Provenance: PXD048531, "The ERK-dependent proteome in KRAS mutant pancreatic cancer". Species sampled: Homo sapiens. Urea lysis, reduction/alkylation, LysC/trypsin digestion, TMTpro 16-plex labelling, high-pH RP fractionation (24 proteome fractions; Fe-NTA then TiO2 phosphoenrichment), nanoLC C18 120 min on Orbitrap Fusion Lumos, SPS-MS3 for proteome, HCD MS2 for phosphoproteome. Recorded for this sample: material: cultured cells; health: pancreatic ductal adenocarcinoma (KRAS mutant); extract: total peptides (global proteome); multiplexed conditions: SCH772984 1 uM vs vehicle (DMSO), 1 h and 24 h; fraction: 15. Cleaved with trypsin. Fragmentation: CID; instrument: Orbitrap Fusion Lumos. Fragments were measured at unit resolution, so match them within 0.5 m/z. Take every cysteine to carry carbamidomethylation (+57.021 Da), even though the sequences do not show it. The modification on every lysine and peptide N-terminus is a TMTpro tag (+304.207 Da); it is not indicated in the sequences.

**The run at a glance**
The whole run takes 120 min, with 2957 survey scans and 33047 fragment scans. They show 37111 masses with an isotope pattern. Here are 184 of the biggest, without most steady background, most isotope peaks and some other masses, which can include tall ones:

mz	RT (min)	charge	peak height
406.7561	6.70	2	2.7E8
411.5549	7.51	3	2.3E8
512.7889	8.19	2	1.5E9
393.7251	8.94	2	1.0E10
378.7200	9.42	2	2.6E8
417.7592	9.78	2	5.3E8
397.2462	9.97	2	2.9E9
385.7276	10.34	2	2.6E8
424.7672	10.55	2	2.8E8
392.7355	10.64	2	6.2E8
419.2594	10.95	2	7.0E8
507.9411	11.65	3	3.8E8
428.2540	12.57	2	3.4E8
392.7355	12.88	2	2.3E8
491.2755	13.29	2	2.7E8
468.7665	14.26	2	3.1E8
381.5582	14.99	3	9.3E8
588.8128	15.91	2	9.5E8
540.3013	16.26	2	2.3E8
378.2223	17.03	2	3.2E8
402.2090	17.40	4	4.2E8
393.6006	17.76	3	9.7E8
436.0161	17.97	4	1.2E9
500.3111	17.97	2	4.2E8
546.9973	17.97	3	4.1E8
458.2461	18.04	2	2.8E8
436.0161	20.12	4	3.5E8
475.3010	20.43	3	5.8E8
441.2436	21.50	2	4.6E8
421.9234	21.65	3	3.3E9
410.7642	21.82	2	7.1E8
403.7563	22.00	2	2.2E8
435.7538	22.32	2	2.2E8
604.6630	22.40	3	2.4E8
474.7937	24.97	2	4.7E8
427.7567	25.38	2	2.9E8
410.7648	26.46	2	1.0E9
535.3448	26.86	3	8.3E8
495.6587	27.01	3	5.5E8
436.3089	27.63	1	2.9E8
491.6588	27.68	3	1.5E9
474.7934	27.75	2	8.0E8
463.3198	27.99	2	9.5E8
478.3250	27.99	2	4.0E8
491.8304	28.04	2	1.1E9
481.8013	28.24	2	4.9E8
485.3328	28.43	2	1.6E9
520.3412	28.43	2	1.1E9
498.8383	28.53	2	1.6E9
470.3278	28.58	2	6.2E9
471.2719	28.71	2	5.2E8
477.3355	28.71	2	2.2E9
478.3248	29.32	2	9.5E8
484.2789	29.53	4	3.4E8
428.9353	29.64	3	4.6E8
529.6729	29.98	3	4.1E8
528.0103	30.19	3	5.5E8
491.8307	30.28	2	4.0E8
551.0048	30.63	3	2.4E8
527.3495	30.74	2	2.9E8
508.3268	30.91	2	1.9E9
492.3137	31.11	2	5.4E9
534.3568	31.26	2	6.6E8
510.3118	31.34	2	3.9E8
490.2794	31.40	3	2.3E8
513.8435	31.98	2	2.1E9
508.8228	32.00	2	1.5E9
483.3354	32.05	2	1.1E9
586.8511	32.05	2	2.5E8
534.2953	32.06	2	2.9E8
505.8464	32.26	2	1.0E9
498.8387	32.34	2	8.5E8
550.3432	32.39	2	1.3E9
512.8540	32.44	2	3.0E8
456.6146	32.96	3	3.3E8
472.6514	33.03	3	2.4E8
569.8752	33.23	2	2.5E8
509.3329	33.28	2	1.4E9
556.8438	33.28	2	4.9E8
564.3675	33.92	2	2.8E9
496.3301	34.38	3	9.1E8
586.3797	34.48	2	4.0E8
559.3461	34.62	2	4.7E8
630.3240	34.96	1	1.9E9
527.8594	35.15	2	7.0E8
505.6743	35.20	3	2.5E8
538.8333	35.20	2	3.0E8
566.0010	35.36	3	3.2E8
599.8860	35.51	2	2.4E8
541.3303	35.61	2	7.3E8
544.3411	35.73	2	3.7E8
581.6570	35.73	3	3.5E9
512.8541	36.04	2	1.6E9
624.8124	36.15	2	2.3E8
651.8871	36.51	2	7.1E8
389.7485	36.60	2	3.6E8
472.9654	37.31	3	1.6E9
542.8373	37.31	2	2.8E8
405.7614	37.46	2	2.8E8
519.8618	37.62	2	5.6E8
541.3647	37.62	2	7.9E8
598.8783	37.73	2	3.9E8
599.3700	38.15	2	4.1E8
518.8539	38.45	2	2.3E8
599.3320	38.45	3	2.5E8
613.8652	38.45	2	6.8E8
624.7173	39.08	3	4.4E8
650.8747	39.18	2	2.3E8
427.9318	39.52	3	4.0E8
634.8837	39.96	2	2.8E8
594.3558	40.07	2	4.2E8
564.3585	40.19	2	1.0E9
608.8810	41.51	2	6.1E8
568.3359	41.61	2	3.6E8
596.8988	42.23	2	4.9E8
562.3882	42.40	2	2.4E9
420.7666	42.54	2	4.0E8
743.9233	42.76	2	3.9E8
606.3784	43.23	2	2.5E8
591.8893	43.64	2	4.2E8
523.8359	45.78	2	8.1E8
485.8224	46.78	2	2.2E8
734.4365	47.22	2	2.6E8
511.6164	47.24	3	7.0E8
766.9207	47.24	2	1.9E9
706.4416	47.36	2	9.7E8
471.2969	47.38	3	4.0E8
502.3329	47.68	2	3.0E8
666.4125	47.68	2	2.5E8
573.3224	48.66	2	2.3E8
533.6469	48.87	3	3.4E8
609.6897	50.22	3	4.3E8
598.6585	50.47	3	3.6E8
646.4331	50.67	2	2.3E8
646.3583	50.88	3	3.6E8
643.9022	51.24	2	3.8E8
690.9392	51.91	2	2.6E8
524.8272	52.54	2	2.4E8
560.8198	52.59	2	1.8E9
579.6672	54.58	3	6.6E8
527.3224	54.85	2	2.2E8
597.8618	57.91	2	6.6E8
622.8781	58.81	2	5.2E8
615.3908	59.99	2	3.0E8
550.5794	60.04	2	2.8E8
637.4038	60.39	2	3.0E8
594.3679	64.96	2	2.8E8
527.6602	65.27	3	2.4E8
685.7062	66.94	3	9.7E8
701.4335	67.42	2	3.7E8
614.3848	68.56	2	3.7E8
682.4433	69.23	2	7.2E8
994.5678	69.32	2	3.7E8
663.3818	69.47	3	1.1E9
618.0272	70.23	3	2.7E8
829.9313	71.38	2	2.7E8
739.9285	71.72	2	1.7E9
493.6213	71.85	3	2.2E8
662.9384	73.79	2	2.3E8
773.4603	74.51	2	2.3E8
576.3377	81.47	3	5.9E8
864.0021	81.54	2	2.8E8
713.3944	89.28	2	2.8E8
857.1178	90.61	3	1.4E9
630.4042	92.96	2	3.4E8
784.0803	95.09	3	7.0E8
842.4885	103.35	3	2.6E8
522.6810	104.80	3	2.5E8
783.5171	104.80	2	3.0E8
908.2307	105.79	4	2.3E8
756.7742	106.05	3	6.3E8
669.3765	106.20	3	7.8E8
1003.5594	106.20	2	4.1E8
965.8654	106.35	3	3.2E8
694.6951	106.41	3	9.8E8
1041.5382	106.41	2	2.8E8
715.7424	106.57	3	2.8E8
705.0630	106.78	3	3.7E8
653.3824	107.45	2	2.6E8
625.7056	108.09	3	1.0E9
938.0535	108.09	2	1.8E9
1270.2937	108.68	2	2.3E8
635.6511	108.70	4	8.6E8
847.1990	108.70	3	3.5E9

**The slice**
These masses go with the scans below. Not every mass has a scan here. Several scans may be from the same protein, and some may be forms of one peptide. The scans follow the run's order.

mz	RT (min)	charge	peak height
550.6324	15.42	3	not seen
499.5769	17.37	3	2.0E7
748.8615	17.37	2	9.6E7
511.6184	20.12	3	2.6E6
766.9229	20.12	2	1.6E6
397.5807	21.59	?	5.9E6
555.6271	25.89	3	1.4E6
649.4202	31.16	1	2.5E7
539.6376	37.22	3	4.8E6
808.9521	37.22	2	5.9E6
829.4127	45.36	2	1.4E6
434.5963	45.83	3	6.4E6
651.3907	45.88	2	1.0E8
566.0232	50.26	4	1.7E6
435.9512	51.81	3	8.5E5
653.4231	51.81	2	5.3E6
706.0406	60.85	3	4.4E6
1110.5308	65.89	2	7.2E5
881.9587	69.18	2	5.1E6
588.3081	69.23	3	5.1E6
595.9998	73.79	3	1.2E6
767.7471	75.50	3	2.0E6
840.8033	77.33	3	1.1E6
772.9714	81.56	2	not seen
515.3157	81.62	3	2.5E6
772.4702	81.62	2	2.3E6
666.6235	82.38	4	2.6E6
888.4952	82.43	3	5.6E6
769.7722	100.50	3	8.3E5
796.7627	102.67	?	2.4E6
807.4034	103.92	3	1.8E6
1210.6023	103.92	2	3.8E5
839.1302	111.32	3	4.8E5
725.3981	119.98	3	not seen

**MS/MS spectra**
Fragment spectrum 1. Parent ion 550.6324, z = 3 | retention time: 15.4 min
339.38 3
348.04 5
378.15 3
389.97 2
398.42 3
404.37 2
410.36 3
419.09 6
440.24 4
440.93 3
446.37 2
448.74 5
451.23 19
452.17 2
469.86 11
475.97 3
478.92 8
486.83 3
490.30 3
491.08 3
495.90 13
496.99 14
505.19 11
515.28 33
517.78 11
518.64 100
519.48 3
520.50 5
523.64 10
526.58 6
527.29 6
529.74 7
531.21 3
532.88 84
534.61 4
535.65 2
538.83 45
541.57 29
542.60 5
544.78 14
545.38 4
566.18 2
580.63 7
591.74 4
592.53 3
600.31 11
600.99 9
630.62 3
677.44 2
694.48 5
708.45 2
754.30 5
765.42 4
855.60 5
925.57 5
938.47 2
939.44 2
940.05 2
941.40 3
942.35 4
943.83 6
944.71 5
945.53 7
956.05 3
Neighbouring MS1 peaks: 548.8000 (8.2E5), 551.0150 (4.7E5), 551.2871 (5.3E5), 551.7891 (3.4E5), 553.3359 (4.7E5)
Candidates:
#1 SSSSTTTNEK (confidence 90%)
Source protein: AT-rich interactive domain-containing protein 1A (ARID1A, O14497)
Ions assigned: 451.23: y1, 544.78: precursor-H2O 3+, 600.31: b9 2+, 469.86: b7-H2O 2+, 478.92: b7 2+, 754.30: b5, 694.48: y3, 448.74: y5 2+, 452.17: y1 M+1, 566.18: b3

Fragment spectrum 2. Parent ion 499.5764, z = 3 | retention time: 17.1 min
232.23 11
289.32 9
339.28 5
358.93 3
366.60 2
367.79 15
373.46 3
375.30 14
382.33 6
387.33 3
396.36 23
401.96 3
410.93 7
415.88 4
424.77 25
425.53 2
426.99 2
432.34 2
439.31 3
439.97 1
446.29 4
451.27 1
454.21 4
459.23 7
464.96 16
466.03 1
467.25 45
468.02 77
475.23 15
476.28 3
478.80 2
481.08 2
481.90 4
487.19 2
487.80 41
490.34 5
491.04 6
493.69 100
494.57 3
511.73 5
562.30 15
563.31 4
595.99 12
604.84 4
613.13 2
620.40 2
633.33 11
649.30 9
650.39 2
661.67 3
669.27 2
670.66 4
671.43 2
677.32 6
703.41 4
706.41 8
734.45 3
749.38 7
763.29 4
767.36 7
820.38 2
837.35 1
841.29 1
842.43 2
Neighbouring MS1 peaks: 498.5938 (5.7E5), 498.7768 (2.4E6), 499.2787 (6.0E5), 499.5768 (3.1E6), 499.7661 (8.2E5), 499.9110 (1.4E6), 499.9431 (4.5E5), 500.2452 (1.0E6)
Candidates:
#1 SGGGGGGGGSSWGGR (confidence 99%)
Source protein: Heterogeneous nuclear ribonucleoprotein A0 (HNRNPA0, Q13151)
Ions assigned: 493.69: precursor-H2O 3+, 468.02: y11 2+, 424.77: b9 2+, 396.36: b8 2+, 475.23: y4, 562.30: y5, 367.79: b7 2+, 595.99: b12-H2O 2+, 232.23: y2, 633.33: b13 2+, 649.30: y6, 289.32: y3, 706.41: y7, 410.93: y9 2+, 382.33: y8 2+, 677.32: b6, 763.29: y8, 439.31: y10 2+, 734.45: b7, 476.28: y4 M+1, 650.39: y6 M+1, 820.38: y9

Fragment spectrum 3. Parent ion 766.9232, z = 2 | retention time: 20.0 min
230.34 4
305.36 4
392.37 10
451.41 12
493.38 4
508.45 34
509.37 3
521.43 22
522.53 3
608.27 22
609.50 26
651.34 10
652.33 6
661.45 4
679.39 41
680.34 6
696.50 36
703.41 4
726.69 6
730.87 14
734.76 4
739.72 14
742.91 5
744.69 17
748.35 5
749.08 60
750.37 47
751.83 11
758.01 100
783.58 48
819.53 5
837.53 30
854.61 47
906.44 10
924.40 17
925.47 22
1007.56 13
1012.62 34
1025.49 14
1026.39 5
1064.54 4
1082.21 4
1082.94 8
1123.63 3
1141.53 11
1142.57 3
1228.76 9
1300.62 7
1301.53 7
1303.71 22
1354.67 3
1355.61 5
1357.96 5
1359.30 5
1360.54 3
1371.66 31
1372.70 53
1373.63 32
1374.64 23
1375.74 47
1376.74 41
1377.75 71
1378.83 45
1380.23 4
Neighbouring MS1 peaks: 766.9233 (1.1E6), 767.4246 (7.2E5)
Candidates:
#1 SESAASSTGK (confidence 99%)
Source protein: Telomeric repeat-binding factor 2 (TERF2, Q15554)
Ions assigned: 758.01: precursor-H2O 2+, 783.58: y5, 854.61: y6, 750.37: b5, 679.39: b4, 696.50: y4, 508.45: y2, 1012.62: y8, 837.53: b6, 609.50: y3, 521.43: b2, 608.27: b3, 925.47: y7, 924.40: b7, 1025.49: b8, 1007.56: b8-H2O, 451.41: y1, 1141.53: y9, 651.34: a4, 392.37: b1, 906.44: b7-H2O, 680.34: b4 M+1, 819.53: b6-H2O, 1026.39: b8 M+1, 661.45: b4-H2O, 493.38: a2, 1064.54: b9-H2O, 1142.57: y9 M+1, 522.53: b2 M+1, 1123.63: y9-H2O, 509.37: y2 M+1

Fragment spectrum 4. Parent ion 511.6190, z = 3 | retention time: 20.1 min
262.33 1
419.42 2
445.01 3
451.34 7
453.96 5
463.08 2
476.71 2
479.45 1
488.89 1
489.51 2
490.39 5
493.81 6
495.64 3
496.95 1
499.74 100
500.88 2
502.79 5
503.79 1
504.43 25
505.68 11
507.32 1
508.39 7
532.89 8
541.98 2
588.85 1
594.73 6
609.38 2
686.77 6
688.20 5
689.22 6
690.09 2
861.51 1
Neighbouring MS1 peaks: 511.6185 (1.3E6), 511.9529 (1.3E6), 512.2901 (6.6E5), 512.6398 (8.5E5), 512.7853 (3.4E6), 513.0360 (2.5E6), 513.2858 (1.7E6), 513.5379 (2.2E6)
The same neutral mass as scan 3, in a different charge state and at about the same time. The peaks in common include scan 3's y1, y2 and y3.
Candidates:
#1 SESAASSTGK (confidence 90%)
Source protein: Telomeric repeat-binding factor 2 (TERF2, Q15554)
Ions assigned: 504.43: b8-H2O 2+, 532.89: b9-H2O 2+, 451.34: y1, 508.39: y2, 490.39: y2-H2O, 453.96: b7-H2O 2+, 609.38: y3

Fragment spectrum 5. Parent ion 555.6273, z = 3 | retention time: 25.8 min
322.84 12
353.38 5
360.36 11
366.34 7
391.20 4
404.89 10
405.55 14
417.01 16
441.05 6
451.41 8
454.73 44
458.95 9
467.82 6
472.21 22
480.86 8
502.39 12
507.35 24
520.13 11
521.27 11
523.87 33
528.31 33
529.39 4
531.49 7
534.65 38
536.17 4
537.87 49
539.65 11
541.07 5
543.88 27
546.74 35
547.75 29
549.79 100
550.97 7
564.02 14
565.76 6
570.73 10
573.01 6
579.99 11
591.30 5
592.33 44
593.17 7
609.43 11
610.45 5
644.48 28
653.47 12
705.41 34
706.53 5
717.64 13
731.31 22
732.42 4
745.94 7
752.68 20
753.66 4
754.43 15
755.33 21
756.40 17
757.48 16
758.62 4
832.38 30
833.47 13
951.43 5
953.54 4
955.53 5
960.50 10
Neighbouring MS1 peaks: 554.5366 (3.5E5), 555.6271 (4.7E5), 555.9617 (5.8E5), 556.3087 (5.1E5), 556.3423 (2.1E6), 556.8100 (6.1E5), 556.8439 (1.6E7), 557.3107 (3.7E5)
Candidates:
#1 SEAIQTSHFQGR (confidence 99%)
Source protein: Focadhesin (FOCAD, Q5VW36)
Ions assigned: 549.79: precursor-H2O 3+, 592.33: b3, 705.41: b4, 528.31: y9-H2O 2+, 832.38: y7, 644.48: y5 or b9-H2O 2+, 507.35: y4, 731.31: y6, 417.01: y7 2+, 717.64: b10 2+, 653.47: b9 2+, 322.84: y5 2+, 502.39: b7-H2O 2+, 579.99: b8 2+, 960.50: y8, 458.95: b6-H2O 2+, 480.86: y8 2+, 593.17: b3 M+1, 366.34: y6 2+, 745.94: b11 2+, 573.01: y10 2+, 467.82: b6 2+, 706.53: b4 M+1, 732.42: y6 M+1

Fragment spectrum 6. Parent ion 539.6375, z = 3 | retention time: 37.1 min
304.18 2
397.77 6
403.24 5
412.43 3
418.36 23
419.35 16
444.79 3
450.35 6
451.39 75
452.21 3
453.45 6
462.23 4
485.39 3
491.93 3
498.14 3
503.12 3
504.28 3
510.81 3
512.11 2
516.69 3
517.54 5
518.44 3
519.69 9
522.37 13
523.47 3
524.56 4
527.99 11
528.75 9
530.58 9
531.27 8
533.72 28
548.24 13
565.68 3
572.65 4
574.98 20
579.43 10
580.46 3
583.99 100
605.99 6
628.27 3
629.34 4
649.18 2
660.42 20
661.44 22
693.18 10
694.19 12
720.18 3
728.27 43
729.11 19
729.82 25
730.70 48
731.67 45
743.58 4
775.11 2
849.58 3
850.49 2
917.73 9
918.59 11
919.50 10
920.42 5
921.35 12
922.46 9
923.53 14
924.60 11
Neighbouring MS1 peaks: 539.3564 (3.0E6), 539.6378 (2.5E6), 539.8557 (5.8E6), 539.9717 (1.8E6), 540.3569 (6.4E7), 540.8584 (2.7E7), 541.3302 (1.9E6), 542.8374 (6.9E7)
Candidates:
#1 SSTLTEDGAK (confidence 99%)
Source protein: AT-rich interactive domain-containing protein 1A (ARID1A, O14497)
Ions assigned: 583.99: b9 2+, 451.39: y1, 533.72: precursor-H2O 3+, 574.98: b9-H2O 2+, 923.53: b6, 522.37: y2, 548.24: b8 2+, 579.43: y3, 519.69: b7 2+ or y7 2+, 397.77: b5 2+, 452.21: y1 M+1, 523.47: y2 M+1, 412.43: y5 2+

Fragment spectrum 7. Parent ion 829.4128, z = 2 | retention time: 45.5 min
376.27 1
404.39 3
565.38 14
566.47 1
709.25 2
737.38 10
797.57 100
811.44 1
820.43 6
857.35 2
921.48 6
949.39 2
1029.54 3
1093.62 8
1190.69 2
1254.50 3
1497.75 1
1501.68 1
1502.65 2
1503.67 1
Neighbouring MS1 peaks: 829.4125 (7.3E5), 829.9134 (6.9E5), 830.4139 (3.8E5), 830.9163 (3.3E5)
Candidates:
#1 VSM[+15.9949]APDGN[+0.9840]GGLYR (confidence 85%)
#2 anything else (confidence 15%)
Source protein: UDP-N-acetylhexosamine pyrophosphorylase (UAP1, Q16222)
Ions assigned: 565.38: y5, 737.38: y7, 1093.62: b8, 820.43: precursor-H2O 2+, 921.48: b6, 404.39: b1, 1254.50: y12, 566.47: y5 M+1, 376.27: a1

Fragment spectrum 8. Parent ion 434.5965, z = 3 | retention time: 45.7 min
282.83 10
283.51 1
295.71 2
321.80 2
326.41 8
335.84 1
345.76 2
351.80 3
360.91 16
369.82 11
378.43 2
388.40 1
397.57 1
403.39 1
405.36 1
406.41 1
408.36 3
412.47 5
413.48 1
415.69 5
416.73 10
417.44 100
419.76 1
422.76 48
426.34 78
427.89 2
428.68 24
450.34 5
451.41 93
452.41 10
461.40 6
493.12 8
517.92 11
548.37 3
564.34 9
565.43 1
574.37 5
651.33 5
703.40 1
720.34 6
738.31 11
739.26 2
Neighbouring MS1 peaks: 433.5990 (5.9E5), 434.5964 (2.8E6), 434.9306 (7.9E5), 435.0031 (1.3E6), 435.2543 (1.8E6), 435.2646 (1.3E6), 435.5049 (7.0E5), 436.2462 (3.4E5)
Candidates:
#1 AGMSSLK (confidence 90%)
Source protein: T-complex protein 1 subunit zeta (CCT6A, P40227) (or a close relative)
Ions assigned: 417.44: b6-H2O 2+, 451.41: y1, 426.34: b6 2+, 428.68: precursor-H2O 3+, 360.91: b5-H2O 2+ or y4-H2O 2+, 738.31: b5 or y4, 369.82: y4 2+ or b5 2+, 452.41: y1 M+1, 282.83: y2 2+ or b3 2+, 564.34: y2 or b3

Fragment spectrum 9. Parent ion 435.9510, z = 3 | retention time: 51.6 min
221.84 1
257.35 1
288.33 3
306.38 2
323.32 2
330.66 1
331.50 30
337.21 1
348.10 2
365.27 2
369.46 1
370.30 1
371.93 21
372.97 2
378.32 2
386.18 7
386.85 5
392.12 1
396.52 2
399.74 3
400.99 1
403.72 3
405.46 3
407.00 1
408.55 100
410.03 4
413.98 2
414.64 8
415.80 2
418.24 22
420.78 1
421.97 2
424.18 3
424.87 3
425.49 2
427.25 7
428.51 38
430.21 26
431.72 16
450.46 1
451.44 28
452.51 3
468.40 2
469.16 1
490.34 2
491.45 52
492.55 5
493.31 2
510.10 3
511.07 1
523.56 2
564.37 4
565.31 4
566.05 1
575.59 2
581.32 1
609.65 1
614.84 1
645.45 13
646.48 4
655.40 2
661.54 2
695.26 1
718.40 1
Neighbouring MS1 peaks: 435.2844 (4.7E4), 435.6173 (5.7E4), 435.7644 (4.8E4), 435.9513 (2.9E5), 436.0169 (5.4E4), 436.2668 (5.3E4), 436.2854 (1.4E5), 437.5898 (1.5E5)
Candidates:
#1 SVPGPLK (confidence 99%)
Source protein: Serine/threonine-protein kinase 4 (STK4, Q13043)
Ions assigned: 408.55: y5 2+, 491.45: b2, 428.51: b6 2+, 331.50: y3 2+, 451.44: y1, 430.21: precursor-H2O 3+, 371.93: b5 2+, 645.45: b4, 492.55: b2 M+1, 564.37: y2, 646.48: b4 M+1, 452.51: y1 M+1, 323.32: b4 2+, 661.54: y3

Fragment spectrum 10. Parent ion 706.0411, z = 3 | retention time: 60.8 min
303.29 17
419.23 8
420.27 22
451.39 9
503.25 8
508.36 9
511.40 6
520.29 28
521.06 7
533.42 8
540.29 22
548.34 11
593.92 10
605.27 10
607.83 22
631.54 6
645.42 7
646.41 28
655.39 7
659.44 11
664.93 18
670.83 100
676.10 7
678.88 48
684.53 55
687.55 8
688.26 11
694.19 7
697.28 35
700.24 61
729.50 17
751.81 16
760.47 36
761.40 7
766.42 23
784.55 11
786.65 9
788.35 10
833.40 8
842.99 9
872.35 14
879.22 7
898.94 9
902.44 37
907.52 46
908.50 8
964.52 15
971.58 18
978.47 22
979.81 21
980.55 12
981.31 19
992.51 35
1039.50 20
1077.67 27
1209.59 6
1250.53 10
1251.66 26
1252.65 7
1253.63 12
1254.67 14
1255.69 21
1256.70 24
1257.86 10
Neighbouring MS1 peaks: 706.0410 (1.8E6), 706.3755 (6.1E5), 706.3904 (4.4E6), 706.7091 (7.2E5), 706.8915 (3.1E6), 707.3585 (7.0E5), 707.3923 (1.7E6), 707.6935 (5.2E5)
Candidates:
#1 VVQEFGLHNENLEQR (confidence 99%)
Source protein: Terminal uridylyltransferase 7 (TUT7, Q5VYS8)
Ions assigned: 700.24: precursor-H2O 3+, 678.88: y11 2+, 907.52: b5 or b13 2+, 902.44: y7, 760.47: b4, 520.29: y8 2+, 1077.67: b7, 607.83: b8 2+, 1039.50: y8, 971.58: b14 2+, 664.93: b9 2+, 303.29: y2, 729.50: b10 2+, 964.52: b6, 659.44: y5, 788.35: y6, 605.27: y10 2+, 842.99: b12 2+, 786.65: b11 2+, 503.25: b2, 761.40: b4 M+1, 631.54: b3, 511.40: y8-H2O 2+, 1209.59: y10

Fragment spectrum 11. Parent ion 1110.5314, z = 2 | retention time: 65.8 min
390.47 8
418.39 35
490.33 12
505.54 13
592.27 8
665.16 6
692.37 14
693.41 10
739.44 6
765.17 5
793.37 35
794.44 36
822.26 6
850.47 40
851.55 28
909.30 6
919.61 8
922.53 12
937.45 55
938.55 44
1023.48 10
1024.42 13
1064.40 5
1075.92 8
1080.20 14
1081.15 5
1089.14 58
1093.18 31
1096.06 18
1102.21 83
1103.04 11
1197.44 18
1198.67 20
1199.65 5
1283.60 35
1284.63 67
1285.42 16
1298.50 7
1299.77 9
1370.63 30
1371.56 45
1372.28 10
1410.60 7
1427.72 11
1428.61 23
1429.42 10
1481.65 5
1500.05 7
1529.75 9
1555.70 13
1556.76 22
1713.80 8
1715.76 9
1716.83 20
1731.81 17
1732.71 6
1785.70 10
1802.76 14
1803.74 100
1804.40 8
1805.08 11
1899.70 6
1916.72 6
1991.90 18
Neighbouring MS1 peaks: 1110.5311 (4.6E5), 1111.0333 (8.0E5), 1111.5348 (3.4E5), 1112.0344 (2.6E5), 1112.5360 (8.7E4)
Candidates:
#1 LSCGQSPYTETTTWER (confidence 99%)
Source protein: Isoform 2 of Ras GTPase-activating protein nGAP (RASAL2, Q9UJF2-2)
Ions assigned: 937.45: b6, 850.47: b5, 418.39: b1, 793.37: y6, 1283.60: y10, 1370.63: y11, 851.55: b5 M+1, 1802.76: y15, 692.37: y5, 1555.70: y13, 490.33: y3, 922.53: y7, 1427.72: b10, 1785.70: y15-NH3, 1023.48: y8, 1715.76: y14, 919.61: b6-H2O, 390.47: a1, 1713.80: b13-NH3, 1410.60: b10-NH3, 1298.50: b9, 1916.72: b14, 1481.65: y12-NH3

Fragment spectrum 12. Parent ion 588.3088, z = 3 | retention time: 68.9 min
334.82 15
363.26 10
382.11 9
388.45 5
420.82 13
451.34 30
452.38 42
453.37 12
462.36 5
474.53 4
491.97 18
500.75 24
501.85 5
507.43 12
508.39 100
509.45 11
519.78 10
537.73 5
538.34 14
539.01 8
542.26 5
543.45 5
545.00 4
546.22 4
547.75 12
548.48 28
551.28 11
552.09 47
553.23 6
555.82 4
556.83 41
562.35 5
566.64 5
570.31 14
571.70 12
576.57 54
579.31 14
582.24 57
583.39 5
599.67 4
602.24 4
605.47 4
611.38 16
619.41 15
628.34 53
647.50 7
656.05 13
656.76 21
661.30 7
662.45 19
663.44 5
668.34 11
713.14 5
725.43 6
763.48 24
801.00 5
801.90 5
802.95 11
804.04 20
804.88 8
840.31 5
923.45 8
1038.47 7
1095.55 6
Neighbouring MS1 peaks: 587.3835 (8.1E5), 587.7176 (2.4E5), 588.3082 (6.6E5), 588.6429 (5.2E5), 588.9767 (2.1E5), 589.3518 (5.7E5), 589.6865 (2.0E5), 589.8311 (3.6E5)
Candidates:
#1 FPLTCDGCGK (confidence 99%)
Source protein: TNF receptor-associated factor 2 (TRAF2, Q12933)
Ions assigned: 508.39: y2, 582.24: precursor-H2O 3+, 628.34: b8 2+, 452.38: b1, 451.34: y1, 548.48: b7 2+, 763.48: b4, 500.75: y6 2+, 656.76: b9 2+ or y9 2+, 662.45: b3, 491.97: y6-H2O 2+, 334.82: y3 2+, 619.41: b8-H2O 2+, 420.82: y5 2+, 453.37: b1 M+1, 668.34: y3, 551.28: y7 2+, 509.45: y2 M+1, 363.26: y4 2+, 519.78: b6 2+, 923.45: b5, 1038.47: b6, 1095.55: b7, 725.43: y4, 663.44: b3 M+1, 462.36: b5 2+, 840.31: y5

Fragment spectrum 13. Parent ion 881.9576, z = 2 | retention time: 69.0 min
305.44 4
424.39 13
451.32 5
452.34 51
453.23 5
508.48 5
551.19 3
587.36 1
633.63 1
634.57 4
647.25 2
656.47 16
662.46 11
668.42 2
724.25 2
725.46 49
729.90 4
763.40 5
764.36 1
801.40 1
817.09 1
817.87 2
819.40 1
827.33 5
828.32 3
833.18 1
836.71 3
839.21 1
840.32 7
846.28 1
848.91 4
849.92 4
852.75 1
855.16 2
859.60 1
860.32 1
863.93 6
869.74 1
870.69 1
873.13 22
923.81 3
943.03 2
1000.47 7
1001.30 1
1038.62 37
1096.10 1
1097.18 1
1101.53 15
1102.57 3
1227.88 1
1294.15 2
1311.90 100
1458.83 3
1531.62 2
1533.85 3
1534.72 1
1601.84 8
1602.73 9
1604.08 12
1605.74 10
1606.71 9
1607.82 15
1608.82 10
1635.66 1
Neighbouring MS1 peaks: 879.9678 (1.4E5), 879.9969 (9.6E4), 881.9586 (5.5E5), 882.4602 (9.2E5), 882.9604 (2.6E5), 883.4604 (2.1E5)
Same neutral mass as scan 12, at another charge and at about the same time. The peaks in common include that scan's b4, b6, y1, y2, y3, y4, y5 and y7 2+.
Candidates:
#1 FPLTCDGCGK (confidence 99%)
Source protein: TNF receptor-associated factor 2 (TRAF2, Q12933)
Ions assigned: 1311.90: y9, 452.34: b1, 725.46: y4, 1038.62: b6, 873.13: precursor-H2O 2+, 656.47: y9 2+, 1101.53: y7, 424.39: a1, 662.46: b3, 1000.47: y6, 840.32: y5, 763.40: b4, 453.23: b1 M+1, 508.48: y2, 451.32: y1, 634.57: a3, 1102.57: y7 M+1, 551.19: y7 2+, 668.42: y3, 764.36: b4 M+1, 1001.30: y6 M+1

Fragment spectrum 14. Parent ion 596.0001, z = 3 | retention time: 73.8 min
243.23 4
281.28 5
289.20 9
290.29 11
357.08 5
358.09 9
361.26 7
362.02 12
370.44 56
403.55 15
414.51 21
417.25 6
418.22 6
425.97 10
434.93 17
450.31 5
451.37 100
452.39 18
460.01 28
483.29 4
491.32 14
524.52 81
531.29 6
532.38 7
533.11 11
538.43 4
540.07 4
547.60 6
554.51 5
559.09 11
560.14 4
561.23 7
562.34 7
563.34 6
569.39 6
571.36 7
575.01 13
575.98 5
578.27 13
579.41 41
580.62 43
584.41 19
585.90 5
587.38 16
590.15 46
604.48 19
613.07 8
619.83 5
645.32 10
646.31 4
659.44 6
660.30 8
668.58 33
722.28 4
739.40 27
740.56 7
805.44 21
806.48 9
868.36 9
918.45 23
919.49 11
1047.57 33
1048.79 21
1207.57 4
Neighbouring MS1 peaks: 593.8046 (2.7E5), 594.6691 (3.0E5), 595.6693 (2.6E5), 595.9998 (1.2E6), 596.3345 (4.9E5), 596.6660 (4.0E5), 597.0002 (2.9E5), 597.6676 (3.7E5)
Candidates:
#1 INLCLECQK (confidence 99%)
Source protein: Zinc finger FYVE domain-containing protein 1 (ZFYVE1, Q9HBF4)
Ions assigned: 451.37: y1, 524.52: b6 2+, 370.44: y3 2+, 590.15: precursor-H2O 3+, 579.41: y2, 668.58: b8 2+, 1047.57: b6, 460.01: b5 2+, 739.40: y3, 918.45: b5, 805.44: b4, 604.48: b7 2+, 452.39: y1 M+1, 434.93: y4 2+, 403.55: b4 2+, 491.32: y5 2+, 290.29: y2 2+, 919.49: b5 M+1, 645.32: b3, 868.36: y4, 806.48: b4 M+1, 571.36: y6 2+, 532.38: b2, 740.56: y3 M+1, 418.22: b1, 659.44: b8-H2O 2+, 646.31: b3 M+1, 1207.57: b7, 722.28: y3-NH3

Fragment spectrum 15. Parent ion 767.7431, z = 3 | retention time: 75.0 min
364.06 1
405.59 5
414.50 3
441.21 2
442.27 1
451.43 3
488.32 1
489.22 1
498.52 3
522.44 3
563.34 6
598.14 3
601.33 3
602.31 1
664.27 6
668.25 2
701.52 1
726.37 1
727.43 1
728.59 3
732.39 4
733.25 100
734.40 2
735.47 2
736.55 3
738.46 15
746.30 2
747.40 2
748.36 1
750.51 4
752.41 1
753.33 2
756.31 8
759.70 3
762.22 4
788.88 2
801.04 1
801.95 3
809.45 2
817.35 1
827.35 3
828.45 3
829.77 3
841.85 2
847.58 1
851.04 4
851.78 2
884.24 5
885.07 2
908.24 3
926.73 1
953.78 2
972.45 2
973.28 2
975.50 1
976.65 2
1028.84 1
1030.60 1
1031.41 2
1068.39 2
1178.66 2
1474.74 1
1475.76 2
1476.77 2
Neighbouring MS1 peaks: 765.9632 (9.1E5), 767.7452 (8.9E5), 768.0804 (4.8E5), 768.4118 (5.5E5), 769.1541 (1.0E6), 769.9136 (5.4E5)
Candidates:
#1 HVGQTPAESDFQVLEIAR (confidence 99%)
Source protein: FERM, ARHGEF and pleckstrin domain-containing protein 2 (FARP2, O94887)
Ions assigned: 851.04: b13 2+, 828.45: y7, 827.35: b5, 601.33: y5, 602.31: y5 M+1

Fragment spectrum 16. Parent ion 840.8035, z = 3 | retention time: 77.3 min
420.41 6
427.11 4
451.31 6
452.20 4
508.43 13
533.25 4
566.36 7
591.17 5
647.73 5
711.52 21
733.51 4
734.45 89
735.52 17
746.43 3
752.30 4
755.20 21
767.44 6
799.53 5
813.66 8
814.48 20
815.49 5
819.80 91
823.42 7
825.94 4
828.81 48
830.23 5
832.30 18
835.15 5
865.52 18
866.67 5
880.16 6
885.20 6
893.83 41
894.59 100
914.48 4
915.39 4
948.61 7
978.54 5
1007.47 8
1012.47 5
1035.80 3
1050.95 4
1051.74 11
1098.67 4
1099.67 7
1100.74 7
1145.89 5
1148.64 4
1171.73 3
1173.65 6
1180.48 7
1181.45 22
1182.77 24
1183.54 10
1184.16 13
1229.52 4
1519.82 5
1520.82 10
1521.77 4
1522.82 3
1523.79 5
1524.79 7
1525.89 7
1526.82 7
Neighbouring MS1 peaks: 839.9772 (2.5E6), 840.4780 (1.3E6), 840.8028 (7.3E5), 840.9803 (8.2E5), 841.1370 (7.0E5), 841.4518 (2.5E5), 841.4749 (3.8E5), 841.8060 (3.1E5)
Candidates:
#1 DKPGSSLQSFMPEGK (confidence 99%)
Source protein: SHC SH2 domain-binding protein 1 (SHCBP1, Q8NEM2)
Ions assigned: 734.45: y4, 828.81: b10 2+, 893.83: b11 2+, 755.20: b9 2+, 711.52: b8 2+, 865.52: y5, 735.52: y4 M+1, 508.43: y2, 1007.47: b13 2+, 1099.67: y7, 451.31: y1, 420.41: b1, 866.67: y5 M+1, 1035.80: b14 2+

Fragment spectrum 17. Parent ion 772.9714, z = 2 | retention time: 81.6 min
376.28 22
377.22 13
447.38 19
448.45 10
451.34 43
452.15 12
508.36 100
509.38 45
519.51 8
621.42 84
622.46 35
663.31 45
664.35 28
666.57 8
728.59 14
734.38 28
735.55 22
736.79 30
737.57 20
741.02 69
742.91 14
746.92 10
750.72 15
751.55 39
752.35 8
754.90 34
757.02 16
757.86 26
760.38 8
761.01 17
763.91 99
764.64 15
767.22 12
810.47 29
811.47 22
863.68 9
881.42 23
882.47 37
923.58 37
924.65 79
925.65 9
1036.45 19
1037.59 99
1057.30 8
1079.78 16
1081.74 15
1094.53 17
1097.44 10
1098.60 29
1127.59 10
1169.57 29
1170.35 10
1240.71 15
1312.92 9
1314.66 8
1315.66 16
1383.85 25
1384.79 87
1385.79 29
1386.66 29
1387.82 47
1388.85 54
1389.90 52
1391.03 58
Candidates:
#1 AASEFILGK isolated at M+1 (confidence 99%)
Source protein: Protein mono-ADP-ribosyltransferase PARP9 (PARP9, Q8IXQ6)
Ions assigned: 508.36: y2, 763.91: precursor-H2O 2+, 621.42: y3, 663.31: b4, 509.38: y2 M+1, 451.34: y1, 923.58: b6, 622.46: y3 M+1, 810.47: b5, 734.38: y4, 376.28: b1, 447.38: b2, 452.15: y1 M+1

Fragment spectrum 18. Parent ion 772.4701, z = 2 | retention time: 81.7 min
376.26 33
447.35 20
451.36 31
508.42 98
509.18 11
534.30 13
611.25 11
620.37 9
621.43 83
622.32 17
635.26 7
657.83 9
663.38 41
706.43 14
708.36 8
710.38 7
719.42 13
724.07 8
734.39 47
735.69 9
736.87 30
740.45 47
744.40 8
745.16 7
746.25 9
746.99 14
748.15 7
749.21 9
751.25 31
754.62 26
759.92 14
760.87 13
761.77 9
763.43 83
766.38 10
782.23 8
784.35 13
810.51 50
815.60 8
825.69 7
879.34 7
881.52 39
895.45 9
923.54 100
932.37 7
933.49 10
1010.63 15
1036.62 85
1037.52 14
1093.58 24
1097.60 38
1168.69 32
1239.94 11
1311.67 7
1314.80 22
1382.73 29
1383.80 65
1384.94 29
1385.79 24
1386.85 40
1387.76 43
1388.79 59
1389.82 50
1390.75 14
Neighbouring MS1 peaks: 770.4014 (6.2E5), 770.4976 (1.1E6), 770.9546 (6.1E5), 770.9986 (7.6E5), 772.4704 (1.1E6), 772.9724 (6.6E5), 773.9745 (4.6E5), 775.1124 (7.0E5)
Candidates:
#1 AASEFILGK (confidence 99%)
Source protein: Protein mono-ADP-ribosyltransferase PARP9 (PARP9, Q8IXQ6)
Ions assigned: 923.54: b6, 508.42: y2, 1036.62: b7, 621.43: y3, 763.43: precursor-H2O 2+, 810.51: b5, 734.39: y4, 663.38: b4, 881.52: y5, 1097.60: y7, 376.26: b1, 1168.69: y8, 451.36: y1, 1093.58: b8, 447.35: b2, 622.32: y3 M+1, 1010.63: y6, 1037.52: b7 M+1, 534.30: b3, 635.26: a4

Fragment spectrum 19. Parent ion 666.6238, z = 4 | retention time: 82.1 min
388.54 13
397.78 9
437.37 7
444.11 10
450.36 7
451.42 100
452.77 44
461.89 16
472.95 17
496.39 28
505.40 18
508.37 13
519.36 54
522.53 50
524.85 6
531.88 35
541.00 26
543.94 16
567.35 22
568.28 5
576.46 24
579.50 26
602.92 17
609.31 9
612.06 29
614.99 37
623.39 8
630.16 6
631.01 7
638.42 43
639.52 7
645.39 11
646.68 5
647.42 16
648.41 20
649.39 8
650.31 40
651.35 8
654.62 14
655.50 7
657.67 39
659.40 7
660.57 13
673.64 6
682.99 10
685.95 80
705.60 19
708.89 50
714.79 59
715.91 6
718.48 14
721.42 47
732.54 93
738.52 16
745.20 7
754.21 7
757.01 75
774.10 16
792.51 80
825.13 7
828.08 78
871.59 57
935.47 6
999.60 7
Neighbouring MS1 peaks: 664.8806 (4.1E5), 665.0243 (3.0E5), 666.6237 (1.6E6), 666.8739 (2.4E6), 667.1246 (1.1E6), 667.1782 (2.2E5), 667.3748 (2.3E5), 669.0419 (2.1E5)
Candidates:
#1 LAQQQAAAAAAAAAAASQQGSAK (confidence 99%)
Source protein: F-box-like/WD repeat-containing protein TBL1XR1 (TBL1XR1, Q9BZK7)
Ions assigned: 451.42: y1, 792.51: b15 2+, 685.95: b12 2+, 828.08: b16 2+, 757.01: b14 2+, 871.59: b17 2+, 522.53: y2, 721.42: b13 2+, 650.31: b11 2+, 612.06: y10 2+, 541.00: y8 2+, 576.46: y9 2+, 648.41: y4-H2O, 505.40: y7 2+ or y2-NH3, 461.89: y6 2+, 647.42: y11 2+, 718.48: y13 2+, 682.99: y12 2+, 609.31: y3, 397.78: y5 2+, 999.60: b19 2+, 754.21: y14 2+, 825.13: y16 2+, 935.47: b18 2+

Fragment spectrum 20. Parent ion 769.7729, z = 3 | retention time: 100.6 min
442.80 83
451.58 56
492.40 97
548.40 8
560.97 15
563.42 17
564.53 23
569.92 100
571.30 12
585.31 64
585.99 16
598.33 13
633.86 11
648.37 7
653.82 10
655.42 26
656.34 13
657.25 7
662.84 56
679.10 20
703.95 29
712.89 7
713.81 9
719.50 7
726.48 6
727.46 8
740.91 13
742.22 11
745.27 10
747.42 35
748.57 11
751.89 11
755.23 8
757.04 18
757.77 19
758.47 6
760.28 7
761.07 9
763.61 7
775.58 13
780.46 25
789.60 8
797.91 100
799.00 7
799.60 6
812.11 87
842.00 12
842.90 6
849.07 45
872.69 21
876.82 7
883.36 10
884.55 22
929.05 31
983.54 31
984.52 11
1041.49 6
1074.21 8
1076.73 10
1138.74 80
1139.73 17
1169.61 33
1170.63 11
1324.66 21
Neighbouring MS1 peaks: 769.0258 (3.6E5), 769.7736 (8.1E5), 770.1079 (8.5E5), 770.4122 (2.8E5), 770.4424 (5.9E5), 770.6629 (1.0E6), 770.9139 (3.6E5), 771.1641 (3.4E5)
Candidates:
#1 TEIVHVWPGTDGFLK (confidence 99%)
Source protein: Zinc finger FYVE domain-containing protein 1 (ZFYVE1, Q9HBF4)
Ions assigned: 569.92: y8 2+, 492.40: b6 2+, 442.80: b5 2+, 1138.74: y8, 585.31: b7 2+, 451.58: y1, 662.84: y9 2+ or b9 2+, 747.42: b4, 1169.61: b7, 929.05: b14 2+, 983.54: b6, 564.53: y2, 884.55: b5, 1324.66: y9, 872.69: b13 2+, 1139.73: y8 M+1, 560.97: y8-H2O 2+, 1170.63: b7 M+1, 633.86: b8 2+, 748.57: b4 M+1, 883.36: y5, 719.50: a4, 648.37: b3, 1041.49: y7

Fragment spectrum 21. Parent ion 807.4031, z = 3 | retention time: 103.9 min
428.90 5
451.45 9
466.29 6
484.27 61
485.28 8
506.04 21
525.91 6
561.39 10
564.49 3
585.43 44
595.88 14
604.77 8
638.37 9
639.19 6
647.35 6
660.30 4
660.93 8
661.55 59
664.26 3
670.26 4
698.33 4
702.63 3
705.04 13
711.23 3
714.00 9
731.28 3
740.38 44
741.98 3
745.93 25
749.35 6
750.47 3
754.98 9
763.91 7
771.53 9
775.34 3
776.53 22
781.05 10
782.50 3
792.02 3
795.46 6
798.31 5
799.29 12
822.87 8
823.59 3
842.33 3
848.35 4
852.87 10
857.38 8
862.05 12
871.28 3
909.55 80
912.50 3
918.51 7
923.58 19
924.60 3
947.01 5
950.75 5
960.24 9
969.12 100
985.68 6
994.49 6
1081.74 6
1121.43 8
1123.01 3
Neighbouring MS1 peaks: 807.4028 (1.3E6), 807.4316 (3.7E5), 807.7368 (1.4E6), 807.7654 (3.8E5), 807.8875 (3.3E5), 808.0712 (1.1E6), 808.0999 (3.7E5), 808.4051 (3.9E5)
Candidates:
#1 YFDDEFTAQSITITPPDR (confidence 90%)
Source protein: RAC-beta serine/threonine-protein kinase (AKT2, P31751)
Ions assigned: 969.12: b14 2+, 909.55: b13-H2O 2+, 484.27: y4, 585.43: y5, 745.93: b10-H2O 2+, 799.29: y7, 862.05: b12 2+, 852.87: b12-H2O 2+, 561.39: b6 2+, 754.98: b10 2+, 960.24: b14-H2O 2+, 1121.43: b6, 485.28: y4 M+1, 918.51: b13 2+, 466.29: y4-H2O, 698.33: y6, 912.50: y8, 564.49: y10 2+

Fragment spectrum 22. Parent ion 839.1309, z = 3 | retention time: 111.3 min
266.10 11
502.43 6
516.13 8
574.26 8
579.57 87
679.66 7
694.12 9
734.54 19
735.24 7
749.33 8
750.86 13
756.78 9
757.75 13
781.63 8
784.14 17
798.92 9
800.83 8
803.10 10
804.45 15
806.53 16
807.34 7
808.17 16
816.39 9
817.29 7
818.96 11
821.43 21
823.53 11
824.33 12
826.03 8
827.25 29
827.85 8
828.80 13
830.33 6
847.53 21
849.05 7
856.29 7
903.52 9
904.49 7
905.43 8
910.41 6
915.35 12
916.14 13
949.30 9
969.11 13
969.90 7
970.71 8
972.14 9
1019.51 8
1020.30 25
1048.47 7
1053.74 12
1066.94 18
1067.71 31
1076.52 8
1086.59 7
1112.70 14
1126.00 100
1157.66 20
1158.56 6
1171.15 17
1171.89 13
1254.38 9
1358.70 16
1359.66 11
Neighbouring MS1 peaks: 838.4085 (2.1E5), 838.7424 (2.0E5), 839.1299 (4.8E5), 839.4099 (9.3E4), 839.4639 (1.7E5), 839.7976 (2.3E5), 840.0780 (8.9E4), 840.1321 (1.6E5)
Candidates:
#1 VAVSADPNVPNVVVTGLTLVCS (confidence 90%)
Source protein: Rho GDP-dissociation inhibitor 1 (ARHGDIA, P52565)
Ions assigned: 1126.00: b20 2+, 579.57: y5 or b9 2+, 847.53: b6, 1157.66: b9, 734.54: b12 2+, 784.14: b13 2+, 1358.70: y13, 969.11: b17 2+, 266.10: y2, 1359.66: y13 M+1, 903.52: b16-H2O 2+, 949.30: y9, 574.26: b3, 749.33: y7, 1076.52: b19 2+, 1019.51: b18 2+, 1048.47: y10, 1158.56: b9 M+1

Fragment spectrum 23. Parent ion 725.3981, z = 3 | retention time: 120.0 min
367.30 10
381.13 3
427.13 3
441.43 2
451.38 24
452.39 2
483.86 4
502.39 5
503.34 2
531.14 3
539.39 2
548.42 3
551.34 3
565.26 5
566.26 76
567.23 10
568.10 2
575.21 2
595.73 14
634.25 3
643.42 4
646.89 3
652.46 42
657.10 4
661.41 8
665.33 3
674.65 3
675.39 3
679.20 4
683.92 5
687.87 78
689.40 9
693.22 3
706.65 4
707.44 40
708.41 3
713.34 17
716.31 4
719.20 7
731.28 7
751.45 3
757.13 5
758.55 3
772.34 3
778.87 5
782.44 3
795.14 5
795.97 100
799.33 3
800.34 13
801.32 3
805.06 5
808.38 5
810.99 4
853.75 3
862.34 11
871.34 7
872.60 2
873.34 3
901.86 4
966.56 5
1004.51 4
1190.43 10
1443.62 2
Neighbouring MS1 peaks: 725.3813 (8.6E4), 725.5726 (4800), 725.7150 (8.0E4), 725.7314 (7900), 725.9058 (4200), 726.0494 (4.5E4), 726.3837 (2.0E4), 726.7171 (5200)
Candidates: no peptide assigned

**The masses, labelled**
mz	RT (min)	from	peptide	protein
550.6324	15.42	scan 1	SSSSTTTNEK	ARID1A
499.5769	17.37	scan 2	SGGGGGGGGSSWGGR	HNRNPA0
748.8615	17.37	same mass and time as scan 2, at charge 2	SGGGGGGGGSSWGGR	HNRNPA0
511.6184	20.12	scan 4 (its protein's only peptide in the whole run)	SESAASSTGK	TERF2 (rests on one peptide)
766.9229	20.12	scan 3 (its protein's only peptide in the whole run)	SESAASSTGK	TERF2 (rests on one peptide)
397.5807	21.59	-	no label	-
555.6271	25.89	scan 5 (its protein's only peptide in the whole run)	SEAIQTSHFQGR	FOCAD (rests on one peptide)
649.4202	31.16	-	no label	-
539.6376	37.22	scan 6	SSTLTEDGAK	ARID1A
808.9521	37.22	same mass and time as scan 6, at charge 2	SSTLTEDGAK	ARID1A
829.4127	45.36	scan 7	VSM[+15.9949]APDGN[+0.9840]GGLYR	UAP1
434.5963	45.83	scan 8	AGMSSLK	CCT6A (or a close relative)
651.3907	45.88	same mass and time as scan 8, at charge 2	AGMSSLK	CCT6A (or a close relative)
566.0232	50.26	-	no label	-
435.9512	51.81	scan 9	SVPGPLK	STK4
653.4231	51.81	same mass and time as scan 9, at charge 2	SVPGPLK	STK4
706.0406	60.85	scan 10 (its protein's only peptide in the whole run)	VVQEFGLHNENLEQR	TUT7 (rests on one peptide)
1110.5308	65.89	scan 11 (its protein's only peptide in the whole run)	LSCGQSPYTETTTWER	RASAL2 (rests on one peptide)
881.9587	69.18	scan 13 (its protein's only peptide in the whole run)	FPLTCDGCGK	TRAF2 (rests on one peptide)
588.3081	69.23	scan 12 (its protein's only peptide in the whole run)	FPLTCDGCGK	TRAF2 (rests on one peptide)
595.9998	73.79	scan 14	INLCLECQK	ZFYVE1
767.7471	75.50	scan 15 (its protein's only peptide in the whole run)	HVGQTPAESDFQVLEIAR	FARP2 (rests on one peptide)
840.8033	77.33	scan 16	DKPGSSLQSFMPEGK	SHCBP1
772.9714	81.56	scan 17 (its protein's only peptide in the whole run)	AASEFILGK isolated at M+1	PARP9 (rests on one peptide)
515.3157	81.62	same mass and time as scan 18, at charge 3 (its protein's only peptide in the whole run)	AASEFILGK	PARP9 (rests on one peptide)
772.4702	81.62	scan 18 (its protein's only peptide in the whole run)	AASEFILGK	PARP9 (rests on one peptide)
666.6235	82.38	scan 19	LAQQQAAAAAAAAAAASQQGSAK	TBL1XR1
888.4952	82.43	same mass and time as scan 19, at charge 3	LAQQQAAAAAAAAAAASQQGSAK	TBL1XR1
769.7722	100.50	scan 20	TEIVHVWPGTDGFLK	ZFYVE1
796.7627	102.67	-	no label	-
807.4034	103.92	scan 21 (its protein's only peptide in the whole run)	YFDDEFTAQSITITPPDR	AKT2 (rests on one peptide)
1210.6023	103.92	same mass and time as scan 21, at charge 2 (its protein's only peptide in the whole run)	YFDDEFTAQSITITPPDR	AKT2 (rests on one peptide)
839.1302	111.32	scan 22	VAVSADPNVPNVVVTGLTLVCS	ARHGDIA
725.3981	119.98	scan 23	no label	-

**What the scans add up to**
- Scans 1 and 6: 2 peptides of AT-rich interactive domain-containing protein 1A (ARID1A, O14497). These scans cover residues 998-1007 and 1919-1928 of its 2285 residues.
- Scans 14 and 20: 2 peptides of Zinc finger FYVE domain-containing protein 1 (ZFYVE1, Q9HBF4). These scans cover residues 97-105 and 537-551 of its 777 residues.